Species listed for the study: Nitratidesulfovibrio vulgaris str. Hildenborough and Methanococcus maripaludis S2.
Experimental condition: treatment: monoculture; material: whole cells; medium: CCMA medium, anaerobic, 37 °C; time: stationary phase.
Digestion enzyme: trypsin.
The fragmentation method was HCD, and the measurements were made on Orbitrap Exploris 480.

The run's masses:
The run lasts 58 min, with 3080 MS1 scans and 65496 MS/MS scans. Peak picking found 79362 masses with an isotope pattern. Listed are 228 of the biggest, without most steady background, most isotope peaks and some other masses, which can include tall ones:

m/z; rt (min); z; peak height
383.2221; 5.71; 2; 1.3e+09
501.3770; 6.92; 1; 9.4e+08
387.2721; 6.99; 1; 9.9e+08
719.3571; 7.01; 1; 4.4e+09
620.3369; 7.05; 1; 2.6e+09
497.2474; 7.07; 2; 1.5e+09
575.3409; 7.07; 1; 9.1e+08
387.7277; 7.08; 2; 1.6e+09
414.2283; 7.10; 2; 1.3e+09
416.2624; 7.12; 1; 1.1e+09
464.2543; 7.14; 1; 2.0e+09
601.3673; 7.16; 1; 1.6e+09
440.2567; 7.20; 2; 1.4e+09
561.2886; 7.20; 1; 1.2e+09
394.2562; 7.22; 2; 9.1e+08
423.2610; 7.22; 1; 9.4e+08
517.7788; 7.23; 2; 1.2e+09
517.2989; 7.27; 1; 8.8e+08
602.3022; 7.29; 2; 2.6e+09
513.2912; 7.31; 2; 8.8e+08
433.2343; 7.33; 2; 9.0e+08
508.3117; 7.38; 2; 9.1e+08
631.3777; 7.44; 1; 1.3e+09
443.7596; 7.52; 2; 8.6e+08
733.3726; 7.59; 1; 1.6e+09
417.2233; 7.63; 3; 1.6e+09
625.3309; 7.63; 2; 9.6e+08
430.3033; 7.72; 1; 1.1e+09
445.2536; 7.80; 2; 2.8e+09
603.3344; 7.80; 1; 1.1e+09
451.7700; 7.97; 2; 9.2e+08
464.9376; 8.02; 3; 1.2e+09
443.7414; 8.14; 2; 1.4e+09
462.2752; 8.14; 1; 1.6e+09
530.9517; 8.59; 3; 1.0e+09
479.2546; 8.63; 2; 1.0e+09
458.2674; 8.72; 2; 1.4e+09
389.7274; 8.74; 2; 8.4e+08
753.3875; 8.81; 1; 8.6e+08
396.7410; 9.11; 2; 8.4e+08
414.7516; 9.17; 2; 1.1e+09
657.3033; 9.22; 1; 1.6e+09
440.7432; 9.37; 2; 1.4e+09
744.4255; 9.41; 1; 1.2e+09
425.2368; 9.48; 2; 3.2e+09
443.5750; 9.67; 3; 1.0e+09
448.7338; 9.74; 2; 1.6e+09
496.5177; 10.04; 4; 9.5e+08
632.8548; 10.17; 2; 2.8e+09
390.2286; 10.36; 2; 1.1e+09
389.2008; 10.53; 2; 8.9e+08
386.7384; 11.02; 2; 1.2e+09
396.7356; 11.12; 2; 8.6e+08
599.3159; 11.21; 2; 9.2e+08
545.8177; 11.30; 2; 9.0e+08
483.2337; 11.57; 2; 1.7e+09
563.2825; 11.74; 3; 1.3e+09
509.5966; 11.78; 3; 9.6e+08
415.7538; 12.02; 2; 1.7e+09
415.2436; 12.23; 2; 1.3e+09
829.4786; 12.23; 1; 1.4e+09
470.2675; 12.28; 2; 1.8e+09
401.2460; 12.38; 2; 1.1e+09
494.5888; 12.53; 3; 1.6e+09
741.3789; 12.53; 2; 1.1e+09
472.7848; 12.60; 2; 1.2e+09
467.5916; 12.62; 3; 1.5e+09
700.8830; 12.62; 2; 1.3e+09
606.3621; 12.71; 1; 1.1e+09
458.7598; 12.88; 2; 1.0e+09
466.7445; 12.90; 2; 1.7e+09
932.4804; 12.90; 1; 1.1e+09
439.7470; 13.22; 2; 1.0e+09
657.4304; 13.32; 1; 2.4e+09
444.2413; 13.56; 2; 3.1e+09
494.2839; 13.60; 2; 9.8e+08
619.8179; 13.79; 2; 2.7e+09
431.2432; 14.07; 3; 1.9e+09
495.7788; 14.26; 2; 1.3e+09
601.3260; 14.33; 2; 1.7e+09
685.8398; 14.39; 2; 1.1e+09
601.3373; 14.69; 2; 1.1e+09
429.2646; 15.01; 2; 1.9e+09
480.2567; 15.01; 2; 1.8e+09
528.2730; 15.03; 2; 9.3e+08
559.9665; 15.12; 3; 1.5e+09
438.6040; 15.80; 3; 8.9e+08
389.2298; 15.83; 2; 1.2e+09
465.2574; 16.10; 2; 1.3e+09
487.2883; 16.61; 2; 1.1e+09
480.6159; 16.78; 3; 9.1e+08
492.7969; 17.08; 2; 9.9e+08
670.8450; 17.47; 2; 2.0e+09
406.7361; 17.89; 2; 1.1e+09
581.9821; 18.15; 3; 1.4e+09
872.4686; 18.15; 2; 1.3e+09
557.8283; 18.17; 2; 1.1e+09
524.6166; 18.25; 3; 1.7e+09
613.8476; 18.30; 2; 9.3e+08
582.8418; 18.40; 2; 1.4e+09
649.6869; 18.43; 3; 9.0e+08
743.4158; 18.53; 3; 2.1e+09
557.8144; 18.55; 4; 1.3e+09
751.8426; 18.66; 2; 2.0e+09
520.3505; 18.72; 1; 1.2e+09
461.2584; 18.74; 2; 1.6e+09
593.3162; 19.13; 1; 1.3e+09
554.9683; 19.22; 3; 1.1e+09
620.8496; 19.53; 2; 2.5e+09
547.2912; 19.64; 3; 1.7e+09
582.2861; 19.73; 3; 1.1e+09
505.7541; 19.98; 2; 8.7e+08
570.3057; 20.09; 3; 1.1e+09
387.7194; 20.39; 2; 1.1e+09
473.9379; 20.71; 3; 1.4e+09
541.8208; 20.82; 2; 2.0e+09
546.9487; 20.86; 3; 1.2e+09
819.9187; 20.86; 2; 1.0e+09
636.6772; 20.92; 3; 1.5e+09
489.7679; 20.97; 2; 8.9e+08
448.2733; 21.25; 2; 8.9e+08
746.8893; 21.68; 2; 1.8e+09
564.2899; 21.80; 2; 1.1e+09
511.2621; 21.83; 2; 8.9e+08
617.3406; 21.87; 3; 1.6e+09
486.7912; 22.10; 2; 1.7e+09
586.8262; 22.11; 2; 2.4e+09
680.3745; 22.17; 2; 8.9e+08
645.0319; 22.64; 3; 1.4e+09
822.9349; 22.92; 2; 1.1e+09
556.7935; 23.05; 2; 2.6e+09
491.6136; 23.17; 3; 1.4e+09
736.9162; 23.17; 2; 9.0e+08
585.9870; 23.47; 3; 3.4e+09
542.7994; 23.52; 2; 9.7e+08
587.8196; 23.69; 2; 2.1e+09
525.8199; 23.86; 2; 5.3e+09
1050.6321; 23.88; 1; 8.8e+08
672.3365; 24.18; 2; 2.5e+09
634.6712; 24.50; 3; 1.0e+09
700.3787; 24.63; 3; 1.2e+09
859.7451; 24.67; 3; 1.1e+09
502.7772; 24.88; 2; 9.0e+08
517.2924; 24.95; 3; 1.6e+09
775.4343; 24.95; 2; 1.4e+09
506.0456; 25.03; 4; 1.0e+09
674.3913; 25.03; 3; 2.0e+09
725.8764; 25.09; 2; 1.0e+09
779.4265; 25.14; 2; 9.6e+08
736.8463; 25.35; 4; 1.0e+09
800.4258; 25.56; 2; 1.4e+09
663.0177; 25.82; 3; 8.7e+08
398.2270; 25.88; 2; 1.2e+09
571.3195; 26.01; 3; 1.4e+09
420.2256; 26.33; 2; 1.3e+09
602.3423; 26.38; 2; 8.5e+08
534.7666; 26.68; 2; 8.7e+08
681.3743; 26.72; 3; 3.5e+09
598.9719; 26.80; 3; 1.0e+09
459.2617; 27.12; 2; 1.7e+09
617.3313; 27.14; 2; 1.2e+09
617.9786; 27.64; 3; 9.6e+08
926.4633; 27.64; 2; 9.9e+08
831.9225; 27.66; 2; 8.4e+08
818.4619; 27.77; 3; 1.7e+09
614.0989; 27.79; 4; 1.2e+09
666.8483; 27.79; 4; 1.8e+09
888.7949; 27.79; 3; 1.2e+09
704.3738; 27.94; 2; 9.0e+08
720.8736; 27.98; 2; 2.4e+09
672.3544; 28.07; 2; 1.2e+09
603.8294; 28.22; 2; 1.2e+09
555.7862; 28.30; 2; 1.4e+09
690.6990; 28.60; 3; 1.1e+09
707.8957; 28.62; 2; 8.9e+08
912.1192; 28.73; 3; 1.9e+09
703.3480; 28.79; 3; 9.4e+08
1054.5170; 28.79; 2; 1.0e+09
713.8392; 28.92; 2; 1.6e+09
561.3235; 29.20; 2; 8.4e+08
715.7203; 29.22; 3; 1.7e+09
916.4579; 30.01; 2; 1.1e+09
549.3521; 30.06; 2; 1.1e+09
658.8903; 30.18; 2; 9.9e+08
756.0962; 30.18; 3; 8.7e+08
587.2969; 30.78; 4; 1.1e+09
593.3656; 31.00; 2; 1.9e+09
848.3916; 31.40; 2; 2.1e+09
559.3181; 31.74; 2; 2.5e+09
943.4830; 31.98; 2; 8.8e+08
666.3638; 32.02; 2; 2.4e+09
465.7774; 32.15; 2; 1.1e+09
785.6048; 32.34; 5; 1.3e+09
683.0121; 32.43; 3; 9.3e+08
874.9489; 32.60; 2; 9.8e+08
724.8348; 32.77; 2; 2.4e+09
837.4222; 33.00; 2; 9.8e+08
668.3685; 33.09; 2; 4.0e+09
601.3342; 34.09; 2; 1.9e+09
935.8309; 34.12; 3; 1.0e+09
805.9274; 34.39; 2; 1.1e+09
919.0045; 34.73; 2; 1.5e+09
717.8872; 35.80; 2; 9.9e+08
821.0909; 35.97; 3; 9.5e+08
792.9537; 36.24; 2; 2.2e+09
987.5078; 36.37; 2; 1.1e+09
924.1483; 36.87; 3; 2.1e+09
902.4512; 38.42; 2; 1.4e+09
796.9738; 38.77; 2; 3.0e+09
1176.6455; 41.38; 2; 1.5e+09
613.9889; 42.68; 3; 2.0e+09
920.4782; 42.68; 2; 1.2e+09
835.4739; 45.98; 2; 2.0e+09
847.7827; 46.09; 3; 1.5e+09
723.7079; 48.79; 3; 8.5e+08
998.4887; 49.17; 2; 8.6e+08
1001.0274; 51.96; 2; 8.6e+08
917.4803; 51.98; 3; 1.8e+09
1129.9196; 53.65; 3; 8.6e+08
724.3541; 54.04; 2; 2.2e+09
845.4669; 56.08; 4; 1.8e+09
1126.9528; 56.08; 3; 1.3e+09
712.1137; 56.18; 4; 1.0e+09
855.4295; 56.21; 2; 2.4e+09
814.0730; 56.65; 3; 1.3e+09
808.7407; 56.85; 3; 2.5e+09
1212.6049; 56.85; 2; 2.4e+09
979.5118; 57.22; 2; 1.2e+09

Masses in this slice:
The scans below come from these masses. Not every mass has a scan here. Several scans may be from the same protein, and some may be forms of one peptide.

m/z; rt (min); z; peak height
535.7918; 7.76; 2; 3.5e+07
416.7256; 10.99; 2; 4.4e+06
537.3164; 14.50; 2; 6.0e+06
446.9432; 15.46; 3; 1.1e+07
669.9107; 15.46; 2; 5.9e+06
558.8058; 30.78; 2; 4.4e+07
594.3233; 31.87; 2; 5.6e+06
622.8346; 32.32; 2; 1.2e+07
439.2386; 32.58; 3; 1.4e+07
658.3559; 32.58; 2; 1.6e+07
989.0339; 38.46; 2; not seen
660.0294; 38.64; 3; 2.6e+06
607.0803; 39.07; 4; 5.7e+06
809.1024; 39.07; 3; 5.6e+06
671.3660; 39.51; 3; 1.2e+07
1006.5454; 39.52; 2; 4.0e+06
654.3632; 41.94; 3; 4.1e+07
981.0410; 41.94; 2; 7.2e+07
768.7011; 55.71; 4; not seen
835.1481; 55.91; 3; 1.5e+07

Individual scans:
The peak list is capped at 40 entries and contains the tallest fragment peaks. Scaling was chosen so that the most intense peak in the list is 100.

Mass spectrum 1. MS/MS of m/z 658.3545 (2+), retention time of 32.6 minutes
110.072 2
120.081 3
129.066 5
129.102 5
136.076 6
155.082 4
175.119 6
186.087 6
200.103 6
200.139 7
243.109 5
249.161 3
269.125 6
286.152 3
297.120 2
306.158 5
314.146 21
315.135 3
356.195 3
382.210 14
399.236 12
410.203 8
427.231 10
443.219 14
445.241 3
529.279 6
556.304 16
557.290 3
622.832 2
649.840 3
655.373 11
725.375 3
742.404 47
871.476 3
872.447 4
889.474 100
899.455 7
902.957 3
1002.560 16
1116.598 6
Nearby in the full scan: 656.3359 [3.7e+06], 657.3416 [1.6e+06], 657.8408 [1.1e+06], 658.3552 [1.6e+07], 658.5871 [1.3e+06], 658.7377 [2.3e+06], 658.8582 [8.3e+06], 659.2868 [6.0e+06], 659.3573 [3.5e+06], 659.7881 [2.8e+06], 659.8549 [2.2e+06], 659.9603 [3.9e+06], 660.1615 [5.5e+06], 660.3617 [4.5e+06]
Explained peaks:
  889.474 y7
  742.404 y6
  314.146 b4
  556.304 y4
  1002.560 y8
  443.219 y3
  399.236 a5
  655.373 y5
  427.231 b5
  410.203 b5-NH3
  1116.598 y9
  175.119 y1
  186.087 int AN
  200.103 b3
  243.109 int GAN
  129.066 b2
  306.158 y2
  872.447 y7-NH3
  649.840 parent-NH3^2+
  120.081 imm F
  445.241 y7^2+
  725.375 y6-NH3
  356.195 int GANI
  286.152 a4
  297.120 b4-NH3
  622.832 y11^2+
  110.072 imm H
Possible identities:
1. AGANIFSVIHMR - very high
Protein: Amino acid-binding ACT (MMP1701, Q6LWK8)

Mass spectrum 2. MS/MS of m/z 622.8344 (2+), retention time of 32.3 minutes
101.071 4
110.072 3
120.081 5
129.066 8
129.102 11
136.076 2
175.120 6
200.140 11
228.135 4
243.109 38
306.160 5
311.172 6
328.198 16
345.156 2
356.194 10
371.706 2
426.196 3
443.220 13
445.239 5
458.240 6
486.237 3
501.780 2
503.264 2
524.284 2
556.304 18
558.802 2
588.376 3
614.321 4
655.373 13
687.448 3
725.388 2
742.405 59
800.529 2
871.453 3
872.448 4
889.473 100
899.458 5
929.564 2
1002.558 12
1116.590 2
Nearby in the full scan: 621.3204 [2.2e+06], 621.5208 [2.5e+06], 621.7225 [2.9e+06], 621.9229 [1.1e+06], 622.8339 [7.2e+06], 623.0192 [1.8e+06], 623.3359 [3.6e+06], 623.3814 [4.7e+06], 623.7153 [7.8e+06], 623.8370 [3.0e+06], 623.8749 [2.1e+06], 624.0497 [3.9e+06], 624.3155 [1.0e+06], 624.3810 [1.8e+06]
Compared with scan 1, this peptide measures about 71.04 Da lighter. Recurring here: scan 1's y2, y3, y4, y5, y6, y7, y7^2+ and y8. Moved by the same mass: that scan's b3 to 129.066 (b2 here), b4 to 243.109 (b3 here), b5 to 356.194 (b4 here).
Explained peaks:
  889.473 y7
  742.405 y6
  243.109 b3
  556.304 y4
  328.198 a4
  443.220 y3
  655.373 y5
  1002.558 y8
  200.140 int NI-CO
  356.194 b4
  129.066 b2
  175.120 y1
  120.081 imm F
  445.239 y7^2+
  306.160 y2
  228.135 int NI
  101.071 a2
  872.448 y7-NH3
  614.321 parent-NH3^2+
  110.072 imm H
  486.237 b5-NH3
  426.196 y3-NH3
  501.780 y8^2+
  558.802 y9^2+
  503.264 b5
  371.706 y6^2+
Possible identities:
1. GANIFSVIHMR - very high
Protein: Amino acid-binding ACT (MMP1701, Q6LWK8)

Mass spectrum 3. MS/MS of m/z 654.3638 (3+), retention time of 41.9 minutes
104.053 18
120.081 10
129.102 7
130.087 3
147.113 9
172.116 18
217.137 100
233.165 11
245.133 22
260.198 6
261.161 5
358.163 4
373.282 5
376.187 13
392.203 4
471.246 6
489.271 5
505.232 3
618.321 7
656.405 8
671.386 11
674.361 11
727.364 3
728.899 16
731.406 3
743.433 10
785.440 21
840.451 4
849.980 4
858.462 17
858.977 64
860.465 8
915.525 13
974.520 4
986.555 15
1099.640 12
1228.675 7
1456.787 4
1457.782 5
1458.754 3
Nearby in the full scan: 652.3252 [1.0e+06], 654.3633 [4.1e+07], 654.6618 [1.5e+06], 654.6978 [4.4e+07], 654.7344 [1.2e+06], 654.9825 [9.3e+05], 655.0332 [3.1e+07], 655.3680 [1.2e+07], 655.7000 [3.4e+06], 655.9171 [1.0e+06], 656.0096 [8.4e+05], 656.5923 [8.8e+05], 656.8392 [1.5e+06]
Explained peaks:
  217.137 a2
  858.977 y15^2+
  245.133 b2
  785.440 y14^2+
  104.053 imm M
  858.462 y8
  728.899 y13^2+
  986.555 y9
  915.525 y16^2+
  376.187 int FLD
  1099.640 y10
  671.386 y12^2+
  233.165 int IF-CO
  743.433 y7
  120.081 imm F
  147.113 y1
  656.405 y6
  129.102 y1-H2O
  1228.675 y11
  260.198 y2
  471.246 int LDLE
  261.161 int IF
  489.271 int IFLD
  373.282 y3
  1457.782 y13 iso1
  358.163 int DLE
  392.203 b3
  849.980 y15-H2O^2+
  1456.787 y13
  840.451 y8-H2O
  130.087 y1-NH3
Possible identities:
1. MIFLDLELKDSPGELLK - very high
Protein: Amino acid-binding ACT (MMP1701, Q6LWK8)

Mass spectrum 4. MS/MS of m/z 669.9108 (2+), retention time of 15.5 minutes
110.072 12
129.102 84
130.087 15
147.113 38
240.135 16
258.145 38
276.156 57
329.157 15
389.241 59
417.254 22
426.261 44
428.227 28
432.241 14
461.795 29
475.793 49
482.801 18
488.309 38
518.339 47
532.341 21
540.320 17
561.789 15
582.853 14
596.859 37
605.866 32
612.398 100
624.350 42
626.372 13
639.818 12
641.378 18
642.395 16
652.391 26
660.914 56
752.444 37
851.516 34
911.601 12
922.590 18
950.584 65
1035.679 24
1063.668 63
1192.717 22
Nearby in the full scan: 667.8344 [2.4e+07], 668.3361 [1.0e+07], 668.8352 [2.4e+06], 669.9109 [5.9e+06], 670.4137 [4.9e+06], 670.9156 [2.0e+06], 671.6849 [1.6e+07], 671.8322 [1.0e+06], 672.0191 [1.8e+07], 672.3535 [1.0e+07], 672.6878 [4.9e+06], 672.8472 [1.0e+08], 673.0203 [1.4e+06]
Explained peaks:
  612.398 y11^2+
  129.102 y1-H2O
  950.584 b9
  1063.668 b10
  389.241 y3
  276.156 y2
  660.914 parent-H2O^2+
  475.793 b9^2+
  426.261 b8^2+
  624.350 b6
  488.309 y4
  147.113 y1
  258.145 y2-H2O
  752.444 b7
  596.859 b11^2+
  851.516 b8
  428.227 b4
  1035.679 a10
  1192.717 b11
  417.254 b8-H2O^2+
  532.341 b10^2+
  922.590 a9
  329.157 b3
  130.087 y1-NH3
  911.601 y8
Possible identities:
1. DGRVPVKVVIEK - very high
Protein: Amino acid-binding ACT (MMP1701, Q6LWK8)

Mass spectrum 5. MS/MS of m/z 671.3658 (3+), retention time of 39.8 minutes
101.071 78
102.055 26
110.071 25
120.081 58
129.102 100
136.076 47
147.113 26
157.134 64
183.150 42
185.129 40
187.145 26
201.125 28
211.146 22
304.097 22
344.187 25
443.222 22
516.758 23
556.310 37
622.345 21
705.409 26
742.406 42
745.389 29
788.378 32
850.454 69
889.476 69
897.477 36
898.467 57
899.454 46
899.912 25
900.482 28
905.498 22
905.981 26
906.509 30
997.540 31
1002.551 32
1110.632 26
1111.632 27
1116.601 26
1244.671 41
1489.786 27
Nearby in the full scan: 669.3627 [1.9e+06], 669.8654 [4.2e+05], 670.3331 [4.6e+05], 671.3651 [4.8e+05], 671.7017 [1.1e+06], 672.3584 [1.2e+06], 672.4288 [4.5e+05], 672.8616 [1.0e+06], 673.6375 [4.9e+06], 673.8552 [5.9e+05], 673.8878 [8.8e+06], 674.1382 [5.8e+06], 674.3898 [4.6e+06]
Compared with scan 1, this peptide measures about 696.38 Da heavier. Recurring here: scan 1's y3, y4, y6, y7, y8 and y9.
Explained peaks:
  101.071 imm Q
  889.476 y7
  850.454 y16^2+
  157.134 a2
  120.081 imm F
  183.150 int PI-CO
  742.406 y6
  1244.671 y11
  185.129 b2
  556.310 y4
  1002.551 y8
  745.389 y14^2+
  201.125 int IS
  1489.786 y14
  905.981 y17-NH3^2+
  1116.601 y9
  110.071 imm H
  211.146 int PI
  443.222 y3
Possible identities:
1. ALQPISSAGANIFSVIHMR - very high
Protein: Amino acid-binding ACT (MMP1701, Q6LWK8)

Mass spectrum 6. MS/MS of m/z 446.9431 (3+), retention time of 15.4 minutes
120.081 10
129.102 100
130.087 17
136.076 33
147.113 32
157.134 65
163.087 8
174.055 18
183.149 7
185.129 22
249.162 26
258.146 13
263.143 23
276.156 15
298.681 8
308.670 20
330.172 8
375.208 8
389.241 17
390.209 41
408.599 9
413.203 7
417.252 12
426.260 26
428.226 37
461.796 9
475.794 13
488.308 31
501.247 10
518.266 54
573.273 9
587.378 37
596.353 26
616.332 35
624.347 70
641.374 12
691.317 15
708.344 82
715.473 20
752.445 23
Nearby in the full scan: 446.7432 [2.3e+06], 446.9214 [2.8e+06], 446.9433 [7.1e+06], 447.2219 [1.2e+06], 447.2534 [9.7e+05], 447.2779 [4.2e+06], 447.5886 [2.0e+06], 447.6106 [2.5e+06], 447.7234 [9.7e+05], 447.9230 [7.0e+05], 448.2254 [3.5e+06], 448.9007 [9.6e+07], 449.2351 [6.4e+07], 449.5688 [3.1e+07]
The same neutral mass as scan 4, at another charge and at about the same time. Shared peaks include that scan's b6, b7, b8^2+, b9^2+, y1, y2, y3 and y4.
Explained peaks:
  129.102 y1-H2O
  624.347 b6
  587.378 y5
  428.226 b4
  147.113 y1
  488.308 y4
  596.353 a6
  426.260 b8^2+
  263.143 b5^2+
  752.445 b7
  715.473 y6
  389.241 y3
  130.087 y1-NH3
  276.156 y2
  475.794 b9^2+
  258.146 y2-H2O
  417.252 b8-H2O^2+
  408.599 y11^3+
Possible identities:
1. DGRVPVKVVIEK - very high
Protein: Amino acid-binding ACT (MMP1701, Q6LWK8)

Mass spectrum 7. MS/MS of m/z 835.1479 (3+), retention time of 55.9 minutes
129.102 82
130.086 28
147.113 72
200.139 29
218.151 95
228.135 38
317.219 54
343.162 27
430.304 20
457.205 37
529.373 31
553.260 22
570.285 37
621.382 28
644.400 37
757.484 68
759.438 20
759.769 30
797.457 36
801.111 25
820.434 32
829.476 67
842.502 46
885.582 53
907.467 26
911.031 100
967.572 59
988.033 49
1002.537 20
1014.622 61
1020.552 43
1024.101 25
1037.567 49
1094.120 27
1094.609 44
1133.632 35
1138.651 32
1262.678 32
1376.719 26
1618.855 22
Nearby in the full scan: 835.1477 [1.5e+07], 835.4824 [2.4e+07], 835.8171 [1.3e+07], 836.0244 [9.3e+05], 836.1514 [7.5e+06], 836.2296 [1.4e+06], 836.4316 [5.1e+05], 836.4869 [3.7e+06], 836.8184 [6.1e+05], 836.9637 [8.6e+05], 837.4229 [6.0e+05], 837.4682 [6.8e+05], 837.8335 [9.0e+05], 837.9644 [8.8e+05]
Explained peaks:
  911.031 y16^2+
  218.151 y2
  129.102 y1-H2O
  147.113 y1
  757.484 y7
  829.476 parent-NH3^3+
  1014.622 y9
  967.572 y17^2+
  317.219 y3
  885.582 y8
  1037.567 b18^2+
  988.033 b17^2+
  842.502 y15^2+
  1020.552 b9
  228.135 b2
  644.400 y6
  457.205 b4
  570.285 b5
  1133.632 b10
  1262.678 b11
  820.434 b7
  1138.651 y20^2+
  529.373 y5
  759.769 y20^3+ iso1
  200.139 a2
  621.382 y11^2+
  130.086 y1-NH3
  343.162 b3
  907.467 b8
  1376.719 b12
  1618.855 b14
  553.260 b5-NH3
  1002.537 b9-H2O
  430.304 y4
  759.438 y20^3+
Possible identities:
1. LNDNLLHSIIENLEKLDVIVAK - very high
Protein: Amino acid-binding ACT (MMP1701, Q6LWK8)

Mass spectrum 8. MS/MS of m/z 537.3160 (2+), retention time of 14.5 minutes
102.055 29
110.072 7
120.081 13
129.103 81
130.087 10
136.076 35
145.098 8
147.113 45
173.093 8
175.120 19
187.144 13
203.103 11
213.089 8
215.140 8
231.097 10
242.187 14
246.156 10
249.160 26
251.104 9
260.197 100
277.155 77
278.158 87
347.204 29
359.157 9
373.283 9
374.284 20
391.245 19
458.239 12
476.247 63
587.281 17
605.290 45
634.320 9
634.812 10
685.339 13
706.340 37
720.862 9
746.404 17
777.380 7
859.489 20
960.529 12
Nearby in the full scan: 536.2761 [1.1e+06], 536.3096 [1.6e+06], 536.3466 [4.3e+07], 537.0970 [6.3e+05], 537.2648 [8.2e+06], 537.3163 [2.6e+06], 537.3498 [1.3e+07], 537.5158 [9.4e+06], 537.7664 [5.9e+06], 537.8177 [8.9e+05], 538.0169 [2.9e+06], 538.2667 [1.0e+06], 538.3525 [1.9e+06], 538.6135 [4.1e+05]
Explained peaks:
  260.197 y2
  129.103 y1-H2O
  147.113 y1
  102.055 imm E
  859.489 y7
  746.404 y6
  242.187 y2-H2O
  187.144 a2
  960.529 y8
  130.087 y1-NH3
  215.140 b2
Possible identities:
1. ITIDNEKLK - high
Protein: Amino acid-binding ACT (MMP1701, Q6LWK8)
Likely also present: KDDFKKVDYETATEETAR/4 at m/z 537.26, with y1 175.120, y2 246.156, y3 347.204, b3 359.157, y4 476.247, y5 605.290, b5 634.320, y6 706.340

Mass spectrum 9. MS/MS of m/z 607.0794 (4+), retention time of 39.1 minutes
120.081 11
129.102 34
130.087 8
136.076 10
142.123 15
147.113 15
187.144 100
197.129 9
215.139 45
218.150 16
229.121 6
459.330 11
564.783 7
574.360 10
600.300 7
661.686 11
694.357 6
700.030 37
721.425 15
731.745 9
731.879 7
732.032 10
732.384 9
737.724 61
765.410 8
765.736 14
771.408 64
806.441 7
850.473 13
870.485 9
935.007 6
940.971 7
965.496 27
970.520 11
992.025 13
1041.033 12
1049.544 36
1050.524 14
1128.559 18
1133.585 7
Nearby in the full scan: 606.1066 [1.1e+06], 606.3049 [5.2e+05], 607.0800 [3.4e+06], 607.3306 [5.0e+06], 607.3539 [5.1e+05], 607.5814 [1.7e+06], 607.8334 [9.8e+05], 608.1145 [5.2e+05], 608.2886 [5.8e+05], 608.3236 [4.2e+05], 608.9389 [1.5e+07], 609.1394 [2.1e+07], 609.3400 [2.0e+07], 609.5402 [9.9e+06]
Explained peaks:
  187.144 a2
  771.408 y19^3+
  737.724 y18^3+
  215.139 b2
  700.030 y17^3+
  1049.544 y17^2+
  129.102 y1-H2O
  965.496 y8
  1128.559 y9
  218.150 y2
  147.113 y1
  721.425 y6
  850.473 y7
  992.025 y16^2+
  1041.033 y17-NH3^2+
  459.330 y4
  120.081 imm F
  661.686 y16^3+
  136.076 imm Y
  574.360 y5
  870.485 y14^2+
  197.129 b2-H2O
  130.087 y1-NH3
  806.441 y13^2+
  564.783 y9^2+
  935.007 y15^2+
  229.121 int ID
Possible identities:
1. ITIDNEKLKELYDEFDKIAK - very high
Protein: Amino acid-binding ACT (MMP1701, Q6LWK8)

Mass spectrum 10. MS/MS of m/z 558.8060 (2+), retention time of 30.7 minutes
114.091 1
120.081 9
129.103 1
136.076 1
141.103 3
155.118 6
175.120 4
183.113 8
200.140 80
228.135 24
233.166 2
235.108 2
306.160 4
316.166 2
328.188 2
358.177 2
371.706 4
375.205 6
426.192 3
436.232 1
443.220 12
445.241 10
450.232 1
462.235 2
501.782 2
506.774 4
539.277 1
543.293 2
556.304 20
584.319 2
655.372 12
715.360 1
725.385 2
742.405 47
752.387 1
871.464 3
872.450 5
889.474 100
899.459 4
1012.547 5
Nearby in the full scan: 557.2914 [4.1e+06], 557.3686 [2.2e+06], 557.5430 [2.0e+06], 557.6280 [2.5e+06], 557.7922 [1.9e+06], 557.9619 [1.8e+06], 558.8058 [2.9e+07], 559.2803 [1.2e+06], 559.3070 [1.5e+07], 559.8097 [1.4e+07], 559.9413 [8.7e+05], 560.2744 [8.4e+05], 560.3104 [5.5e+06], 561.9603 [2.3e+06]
Compared with scan 2, the neutral mass is about 128.06 Da lighter. Recurring here: that scan's y3, y4, y5, y6, y6^2+, y7, y7^2+ and y8^2+. Moved by the same mass: that scan's b4 to 228.135 (b2 here), b5 to 375.205 (b3 here).
Explained peaks:
  889.474 y7
  200.140 a2
  742.405 y6
  228.135 b2
  556.304 y4
  443.220 y3
  655.372 y5
  445.241 y7^2+
  120.081 imm F
  375.205 b3
  872.450 y7-NH3
  175.120 y1
  306.160 y2
  371.706 y6^2+
  871.464 y7-H2O
  426.192 y3-NH3
  725.385 y6-NH3
  501.782 y8^2+
  328.188 y5^2+
  235.108 int FS
  462.235 b4
  543.293 b5-H2O
  358.177 b3-NH3
  436.232 y7-H2O^2+
  539.277 y4-NH3
Possible identities:
1. NIFSVIHMR - very high
Protein: Amino acid-binding ACT (MMP1701, Q6LWK8)

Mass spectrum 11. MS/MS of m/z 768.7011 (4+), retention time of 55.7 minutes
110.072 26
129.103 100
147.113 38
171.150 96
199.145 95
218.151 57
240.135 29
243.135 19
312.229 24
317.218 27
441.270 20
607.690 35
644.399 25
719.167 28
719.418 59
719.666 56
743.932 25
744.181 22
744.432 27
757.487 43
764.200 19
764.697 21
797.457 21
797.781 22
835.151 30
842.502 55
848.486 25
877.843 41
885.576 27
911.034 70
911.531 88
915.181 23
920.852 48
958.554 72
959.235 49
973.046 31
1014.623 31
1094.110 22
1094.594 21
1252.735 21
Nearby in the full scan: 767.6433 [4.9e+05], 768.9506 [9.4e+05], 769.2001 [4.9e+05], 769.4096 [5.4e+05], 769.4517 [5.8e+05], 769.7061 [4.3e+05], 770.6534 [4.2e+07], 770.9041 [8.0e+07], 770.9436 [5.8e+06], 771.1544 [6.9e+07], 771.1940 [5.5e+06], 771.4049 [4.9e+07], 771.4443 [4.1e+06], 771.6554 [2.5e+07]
Against scan 7, the neutral mass is about 568.35 Da heavier. Recurring here: that scan's y2, y3, y6, y7, y8, y9, y15^2+ and y16^2+. Shifted by that mass: scan 7's b3 to 911.531 (b8 here).
Explained peaks:
  129.103 y1-H2O
  171.150 a2
  199.145 b2
  911.531 b8
  958.554 y25^3+
  911.034 y16^2+
  719.418 y25^4+ iso1
  218.151 y2
  719.666 y25^4+ iso2
  842.502 y15^2+
  920.852 y24^3+
  757.487 y7
  877.843 y23^3+
  147.113 y1
  607.690 y16^3+
  1014.623 y9
  973.046 b17^2+
  835.151 y22^3+
  719.167 y25^4+
  317.218 y3
  885.576 y8
  744.432 y26^4+ iso2
  110.072 imm H
  743.932 y26^4+
  848.486 b22^3+
  644.399 y6
  312.229 b3
  1094.110 b19^2+
  744.181 y26^4+ iso1
  797.457 y21^3+
  441.270 b4
  243.135 int IE
  764.200 parent-H2O^4+
Possible identities:
1. VVIEKLNDNLLHSIIENLEKLDVIVAK - very high
Protein: Amino acid-binding ACT (MMP1701, Q6LWK8)

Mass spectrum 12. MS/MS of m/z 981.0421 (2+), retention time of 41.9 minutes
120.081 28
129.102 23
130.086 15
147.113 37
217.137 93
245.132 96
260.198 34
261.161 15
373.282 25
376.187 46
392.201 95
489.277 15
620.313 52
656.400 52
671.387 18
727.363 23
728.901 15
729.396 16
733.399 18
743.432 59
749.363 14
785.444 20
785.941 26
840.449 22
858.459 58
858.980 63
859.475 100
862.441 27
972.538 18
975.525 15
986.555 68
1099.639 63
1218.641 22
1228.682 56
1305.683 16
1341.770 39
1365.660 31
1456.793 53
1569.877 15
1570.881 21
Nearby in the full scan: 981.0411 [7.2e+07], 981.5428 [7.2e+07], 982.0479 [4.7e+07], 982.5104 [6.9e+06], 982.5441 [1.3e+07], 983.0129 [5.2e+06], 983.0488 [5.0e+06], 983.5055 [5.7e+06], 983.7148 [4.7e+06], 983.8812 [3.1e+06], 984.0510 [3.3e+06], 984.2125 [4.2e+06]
Same neutral mass as scan 3, at another charge and at about the same time. Shared peaks include scan 3's y9, y10, y11, y12^2+, y13, y13^2+, y14^2+ and y15^2+.
Explained peaks:
  859.475 y15^2+ iso1
  245.132 b2
  392.201 b3
  217.137 a2
  986.555 y9
  1099.639 y10
  858.980 y15^2+
  743.432 y7
  858.459 y8
  1228.682 y11
  1456.793 y13
  620.313 b5
  656.400 y6
  376.187 int FLD
  1341.770 y12
  147.113 y1
  260.198 y2
  120.081 imm F
  862.441 b7
  785.941 y14^2+ iso1
  373.282 y3
  129.102 y1-H2O
  840.449 y8-H2O
  1218.641 b10
  1570.881 y14 iso1
  785.444 y14^2+
  671.387 y12^2+
  733.399 b6
  1305.683 b11
  1569.877 y14
  261.161 int IF
  728.901 y13^2+
  130.086 y1-NH3
  975.525 b8
Possible identities:
1. MIFLDLELKDSPGELLK - very high
Protein: Amino acid-binding ACT (MMP1701, Q6LWK8)

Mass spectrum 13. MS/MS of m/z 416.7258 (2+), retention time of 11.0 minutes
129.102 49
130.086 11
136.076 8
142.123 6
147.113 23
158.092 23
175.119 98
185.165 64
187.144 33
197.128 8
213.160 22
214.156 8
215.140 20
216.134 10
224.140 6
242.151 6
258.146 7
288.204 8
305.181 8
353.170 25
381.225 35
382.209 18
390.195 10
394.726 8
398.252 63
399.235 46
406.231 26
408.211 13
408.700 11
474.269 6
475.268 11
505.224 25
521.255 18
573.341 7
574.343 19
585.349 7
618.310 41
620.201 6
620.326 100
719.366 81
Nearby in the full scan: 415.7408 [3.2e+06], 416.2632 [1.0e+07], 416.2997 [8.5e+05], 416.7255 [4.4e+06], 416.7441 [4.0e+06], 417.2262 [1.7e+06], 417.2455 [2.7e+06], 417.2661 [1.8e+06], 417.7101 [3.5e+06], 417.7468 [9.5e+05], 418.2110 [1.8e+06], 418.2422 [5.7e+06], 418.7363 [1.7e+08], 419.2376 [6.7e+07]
Against scan 8, this peptide measures about 241.18 Da lighter. Recurring here: scan 8's b2 and y1. Shifted by that mass: that scan's y6 to 505.224 (y4 here), y7 to 618.310 (y5 here).
Explained peaks:
  719.366 y6
  129.102 y1-H2O
  618.310 y5
  187.144 a2
  505.224 y4
  147.113 y1
  215.140 b2
  408.211 parent-NH3^2+
  130.086 y1-NH3
  390.195 y3
  197.128 b2-H2O
  258.146 y2-H2O
Possible identities:
1. ITIDNEK - very high
Protein: Amino acid-binding ACT (MMP1701, Q6LWK8)
Likely also present: IVVDTSAK/2 at m/z 416.74, with b2 213.160, y3 305.181, y4 406.231, y5 521.255, y6 620.326

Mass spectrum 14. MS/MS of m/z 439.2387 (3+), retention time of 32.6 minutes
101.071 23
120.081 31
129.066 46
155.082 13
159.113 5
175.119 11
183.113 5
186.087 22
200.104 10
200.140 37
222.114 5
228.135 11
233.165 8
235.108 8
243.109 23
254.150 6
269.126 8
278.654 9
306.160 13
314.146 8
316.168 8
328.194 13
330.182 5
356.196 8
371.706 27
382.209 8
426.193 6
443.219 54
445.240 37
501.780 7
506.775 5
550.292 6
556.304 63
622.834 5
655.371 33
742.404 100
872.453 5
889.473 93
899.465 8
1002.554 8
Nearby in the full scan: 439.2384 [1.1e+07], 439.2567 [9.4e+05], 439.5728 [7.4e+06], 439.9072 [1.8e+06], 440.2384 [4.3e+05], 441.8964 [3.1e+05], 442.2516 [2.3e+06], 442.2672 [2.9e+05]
Same neutral mass as scan 1, at another charge and at about the same time. Shared peaks include scan 1's y3, y4, y5, y6, y7, y7^2+, y8 and y11^2+.
Explained peaks:
  742.404 y6
  889.473 y7
  556.304 y4
  443.219 y3
  129.066 b2
  200.140 int NI-CO
  445.240 y7^2+
  655.371 y5
  120.081 imm F
  371.706 y6^2+
  101.071 a2
  243.109 int GAN
  186.087 int AN
  306.160 y2
  228.135 int NI
  175.119 y1
  200.104 b3
  278.654 y4^2+
  314.146 b4
  1002.554 y8
  235.108 int FS
  356.196 int GANI
  501.780 y8^2+
  550.292 y9-NH3^2+
  426.193 y3-NH3
  222.114 y3^2+
  872.453 y7-NH3
  622.834 y11^2+
Possible identities:
1. AGANIFSVIHMR - very high
Protein: Amino acid-binding ACT (MMP1701, Q6LWK8)

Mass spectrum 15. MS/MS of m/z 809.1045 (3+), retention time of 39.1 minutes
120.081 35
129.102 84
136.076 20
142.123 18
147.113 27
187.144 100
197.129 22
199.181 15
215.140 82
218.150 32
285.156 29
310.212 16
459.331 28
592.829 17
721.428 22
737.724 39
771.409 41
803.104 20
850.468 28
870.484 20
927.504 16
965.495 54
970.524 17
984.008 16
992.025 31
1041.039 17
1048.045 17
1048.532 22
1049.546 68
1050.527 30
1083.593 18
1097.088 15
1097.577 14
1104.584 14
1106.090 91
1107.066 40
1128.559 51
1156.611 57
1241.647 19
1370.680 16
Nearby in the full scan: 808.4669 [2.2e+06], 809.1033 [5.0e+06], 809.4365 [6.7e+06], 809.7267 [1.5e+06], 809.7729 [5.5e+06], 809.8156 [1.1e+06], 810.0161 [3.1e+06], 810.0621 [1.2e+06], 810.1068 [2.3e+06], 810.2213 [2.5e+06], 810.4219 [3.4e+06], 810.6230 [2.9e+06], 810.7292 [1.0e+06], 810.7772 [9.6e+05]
Same neutral mass as scan 9, in a different charge state and at about the same time. Shared peaks include scan 9's y7, y8, y9, y14^2+, y16^2+, y17^2+, y18^3+ and y19^3+.
Explained peaks:
  187.144 a2
  1106.090 y18^2+
  129.102 y1-H2O
  215.140 b2
  1049.546 y17^2+
  1156.611 y19^2+
  965.495 y8
  1128.559 y9
  771.409 y19^3+
  737.724 y18^3+
  120.081 imm F
  218.150 y2
  992.025 y16^2+
  850.468 y7
  459.331 y4
  147.113 y1
  721.428 y6
  197.129 b2-H2O
  136.076 imm Y
  803.104 parent-H2O^3+
  870.484 y14^2+
  1241.647 y10
  1048.045 b17^2+
  592.829 b10^2+
  1041.039 y17-NH3^2+
  927.504 b8
  310.212 b3-H2O
  1370.680 y11
  1097.088 y18-H2O^2+
  1097.577 y18-NH3^2+
  1104.584 b18^2+
Possible identities:
1. ITIDNEKLKELYDEFDKIAK - very high
Protein: Amino acid-binding ACT (MMP1701, Q6LWK8)

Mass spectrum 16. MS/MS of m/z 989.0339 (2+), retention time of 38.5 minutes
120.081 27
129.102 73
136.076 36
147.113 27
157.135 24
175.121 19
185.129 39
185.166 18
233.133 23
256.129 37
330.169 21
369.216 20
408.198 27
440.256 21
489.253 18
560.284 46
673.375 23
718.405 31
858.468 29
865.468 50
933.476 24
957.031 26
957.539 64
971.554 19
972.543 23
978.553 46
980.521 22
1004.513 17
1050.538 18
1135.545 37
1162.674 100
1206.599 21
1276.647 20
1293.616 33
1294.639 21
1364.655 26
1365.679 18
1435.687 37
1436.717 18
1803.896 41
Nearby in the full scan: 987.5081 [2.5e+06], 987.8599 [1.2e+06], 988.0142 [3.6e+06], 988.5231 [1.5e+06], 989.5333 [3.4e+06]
Explained peaks:
  129.102 y1-H2O
  858.468 y8
  147.113 y1
  408.198 b3
  120.081 imm F
  957.031 parent-CH4SO^2+
  233.133 a2
  980.521 parent-NH3^2+
Possible identities:
1. M[Oxidation]IFLDLELKDSPGELLK - low
2. VIDELHATALPDEELRR - very low
Protein: Amino acid-binding ACT (MMP1701, Q6LWK8), if the peptide is right

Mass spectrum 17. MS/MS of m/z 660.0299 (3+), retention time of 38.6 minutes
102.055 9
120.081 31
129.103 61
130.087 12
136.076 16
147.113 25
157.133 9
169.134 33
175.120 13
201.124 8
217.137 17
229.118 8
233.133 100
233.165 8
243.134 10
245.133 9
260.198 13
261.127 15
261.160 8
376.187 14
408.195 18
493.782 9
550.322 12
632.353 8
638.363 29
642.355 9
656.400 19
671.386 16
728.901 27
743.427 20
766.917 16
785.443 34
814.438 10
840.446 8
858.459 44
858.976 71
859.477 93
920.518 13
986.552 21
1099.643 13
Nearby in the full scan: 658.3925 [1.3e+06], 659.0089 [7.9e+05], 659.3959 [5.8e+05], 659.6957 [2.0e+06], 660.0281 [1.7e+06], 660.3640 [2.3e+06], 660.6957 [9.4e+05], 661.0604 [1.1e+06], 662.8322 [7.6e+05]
Explained peaks:
  233.133 a2
  859.477 y15^2+ iso1
  858.976 y15^2+
  129.103 y1-H2O
  858.459 y8
  785.443 y14^2+
  120.081 imm F
  638.363 parent-CH4SO^3+
  728.901 y13^2+
  147.113 y1
  986.552 y9
  743.427 y7
  656.400 y6
  408.195 b3
  671.386 y12^2+
  261.127 b2
  376.187 int FLD
  1099.643 y10
  260.198 y2
  130.087 y1-NH3
  550.322 y10^2+
  243.134 int LE
  814.438 b7-CH4SO
  493.782 y9^2+
  102.055 imm E
  229.118 int LD
  840.446 y8-H2O
  233.165 int IF-CO
  261.160 int IF
  201.124 int LD-CO
Possible identities:
1. M[Oxidation]IFLDLELKDSPGELLK with an M+1 precursor - very high
Protein: Amino acid-binding ACT (MMP1701, Q6LWK8)

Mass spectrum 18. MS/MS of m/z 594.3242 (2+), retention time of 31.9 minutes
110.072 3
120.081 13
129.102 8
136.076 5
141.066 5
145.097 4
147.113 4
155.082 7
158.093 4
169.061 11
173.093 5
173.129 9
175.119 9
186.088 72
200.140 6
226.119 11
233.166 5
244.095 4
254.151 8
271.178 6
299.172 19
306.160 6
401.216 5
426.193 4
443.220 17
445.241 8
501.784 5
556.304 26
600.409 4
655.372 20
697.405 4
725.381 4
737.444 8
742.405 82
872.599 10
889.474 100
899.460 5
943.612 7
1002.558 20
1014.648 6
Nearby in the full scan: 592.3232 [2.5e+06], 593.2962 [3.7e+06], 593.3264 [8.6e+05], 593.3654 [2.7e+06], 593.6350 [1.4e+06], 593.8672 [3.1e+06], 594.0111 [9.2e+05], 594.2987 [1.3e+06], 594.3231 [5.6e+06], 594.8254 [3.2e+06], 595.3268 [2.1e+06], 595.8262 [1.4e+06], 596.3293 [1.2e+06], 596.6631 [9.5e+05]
Compared with scan 2, the neutral mass is about 57.02 Da lighter. Recurring here: that scan's y3, y4, y5, y6, y7, y7^2+, y8 and y8^2+. Shifted by that mass: scan 2's b3 to 186.088 (b2 here), b4 to 299.172 (b3 here).
Explained peaks:
  889.474 y7
  742.405 y6
  186.088 b2
  556.304 y4
  1002.558 y8
  655.372 y5
  299.172 b3
  443.220 y3
  120.081 imm F
  169.061 b2-NH3
  175.119 y1
  445.241 y7^2+
  306.160 y2
  271.178 a3
  501.784 y8^2+
  158.093 a2
  426.193 y3-NH3
  725.381 y6-NH3
  110.072 imm H
Possible identities:
1. ANIFSVIHMR - very high
Protein: Amino acid-binding ACT (MMP1701, Q6LWK8)

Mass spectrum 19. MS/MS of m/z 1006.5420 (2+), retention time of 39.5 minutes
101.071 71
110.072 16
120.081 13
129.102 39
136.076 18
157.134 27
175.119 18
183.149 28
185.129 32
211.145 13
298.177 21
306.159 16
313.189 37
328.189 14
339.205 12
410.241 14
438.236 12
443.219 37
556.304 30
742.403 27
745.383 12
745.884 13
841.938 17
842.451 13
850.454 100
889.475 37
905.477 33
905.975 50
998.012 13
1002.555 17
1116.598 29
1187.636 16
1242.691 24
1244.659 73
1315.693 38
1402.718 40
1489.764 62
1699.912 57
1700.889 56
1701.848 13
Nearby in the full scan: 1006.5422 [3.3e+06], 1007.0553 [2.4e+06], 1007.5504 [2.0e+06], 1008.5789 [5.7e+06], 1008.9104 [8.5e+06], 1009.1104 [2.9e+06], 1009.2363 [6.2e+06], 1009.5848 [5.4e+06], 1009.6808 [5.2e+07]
The same neutral mass as scan 5, at another charge and at about the same time. Shared peaks include that scan's y6, y7, y8, y9, y11, y14, y14^2+ and y16^2+.
Explained peaks:
  850.454 y16^2+
  1244.659 y11
  101.071 imm Q
  1489.764 y14
  1699.912 y16
  905.975 y17-NH3^2+
  1402.718 y13
  1315.693 y12
  313.189 b3
  443.219 y3
  889.475 y7
  905.477 y17-H2O^2+
  185.129 b2
  556.304 y4
  1116.598 y9
  183.149 int PI-CO
  742.403 y6
  157.134 a2
  298.177 int PIS
  175.119 y1
  1002.555 y8
  841.938 y16-NH3^2+
  306.159 y2
  1187.636 y10
  110.072 imm H
  410.241 b4
  211.145 int PI
  120.081 imm F
  745.884 y14^2+ iso1
  745.383 y14^2+
  339.205 int LQP
Possible identities:
1. ALQPISSAGANIFSVIHMR - very high
Protein: Amino acid-binding ACT (MMP1701, Q6LWK8)

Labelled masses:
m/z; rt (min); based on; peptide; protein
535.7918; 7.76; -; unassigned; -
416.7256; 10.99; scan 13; ITIDNEK; Amino acid-binding ACT (Q6LWK8)
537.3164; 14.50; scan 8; ITIDNEKLK; Amino acid-binding ACT (Q6LWK8)
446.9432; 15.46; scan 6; DGRVPVKVVIEK; Amino acid-binding ACT (Q6LWK8)
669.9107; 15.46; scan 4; DGRVPVKVVIEK; Amino acid-binding ACT (Q6LWK8)
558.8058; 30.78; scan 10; NIFSVIHMR; Amino acid-binding ACT (Q6LWK8)
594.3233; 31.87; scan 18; ANIFSVIHMR; Amino acid-binding ACT (Q6LWK8)
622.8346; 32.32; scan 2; GANIFSVIHMR; Amino acid-binding ACT (Q6LWK8)
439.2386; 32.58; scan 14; AGANIFSVIHMR; Amino acid-binding ACT (Q6LWK8)
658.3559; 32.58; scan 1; AGANIFSVIHMR; Amino acid-binding ACT (Q6LWK8)
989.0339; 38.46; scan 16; M[Oxidation]IFLDLELKDSPGELLK (uncertain); Amino acid-binding ACT (Q6LWK8), if the peptide is right
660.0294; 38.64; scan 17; M[Oxidation]IFLDLELKDSPGELLK with an M+1 precursor; Amino acid-binding ACT (Q6LWK8)
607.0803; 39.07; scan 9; ITIDNEKLKELYDEFDKIAK; Amino acid-binding ACT (Q6LWK8)
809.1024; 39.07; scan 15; ITIDNEKLKELYDEFDKIAK; Amino acid-binding ACT (Q6LWK8)
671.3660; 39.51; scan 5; ALQPISSAGANIFSVIHMR; Amino acid-binding ACT (Q6LWK8)
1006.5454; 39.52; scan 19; ALQPISSAGANIFSVIHMR; Amino acid-binding ACT (Q6LWK8)
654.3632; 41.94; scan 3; MIFLDLELKDSPGELLK; Amino acid-binding ACT (Q6LWK8)
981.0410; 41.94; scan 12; MIFLDLELKDSPGELLK; Amino acid-binding ACT (Q6LWK8)
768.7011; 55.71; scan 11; VVIEKLNDNLLHSIIENLEKLDVIVAK; Amino acid-binding ACT (Q6LWK8)
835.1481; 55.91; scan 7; LNDNLLHSIIENLEKLDVIVAK; Amino acid-binding ACT (Q6LWK8)

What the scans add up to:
- Scans 1, 2, 3, 4, 5, 6, 7, 8, 9, 10, 11, 12, 13, 14, 15, 17, 18 and 19: 12 peptides of Amino acid-binding ACT (MMP1701, Q6LWK8). These scans cover residues 1-36, 42-75 and 131-150 of its 160 residues. Scan 16 may belong here too.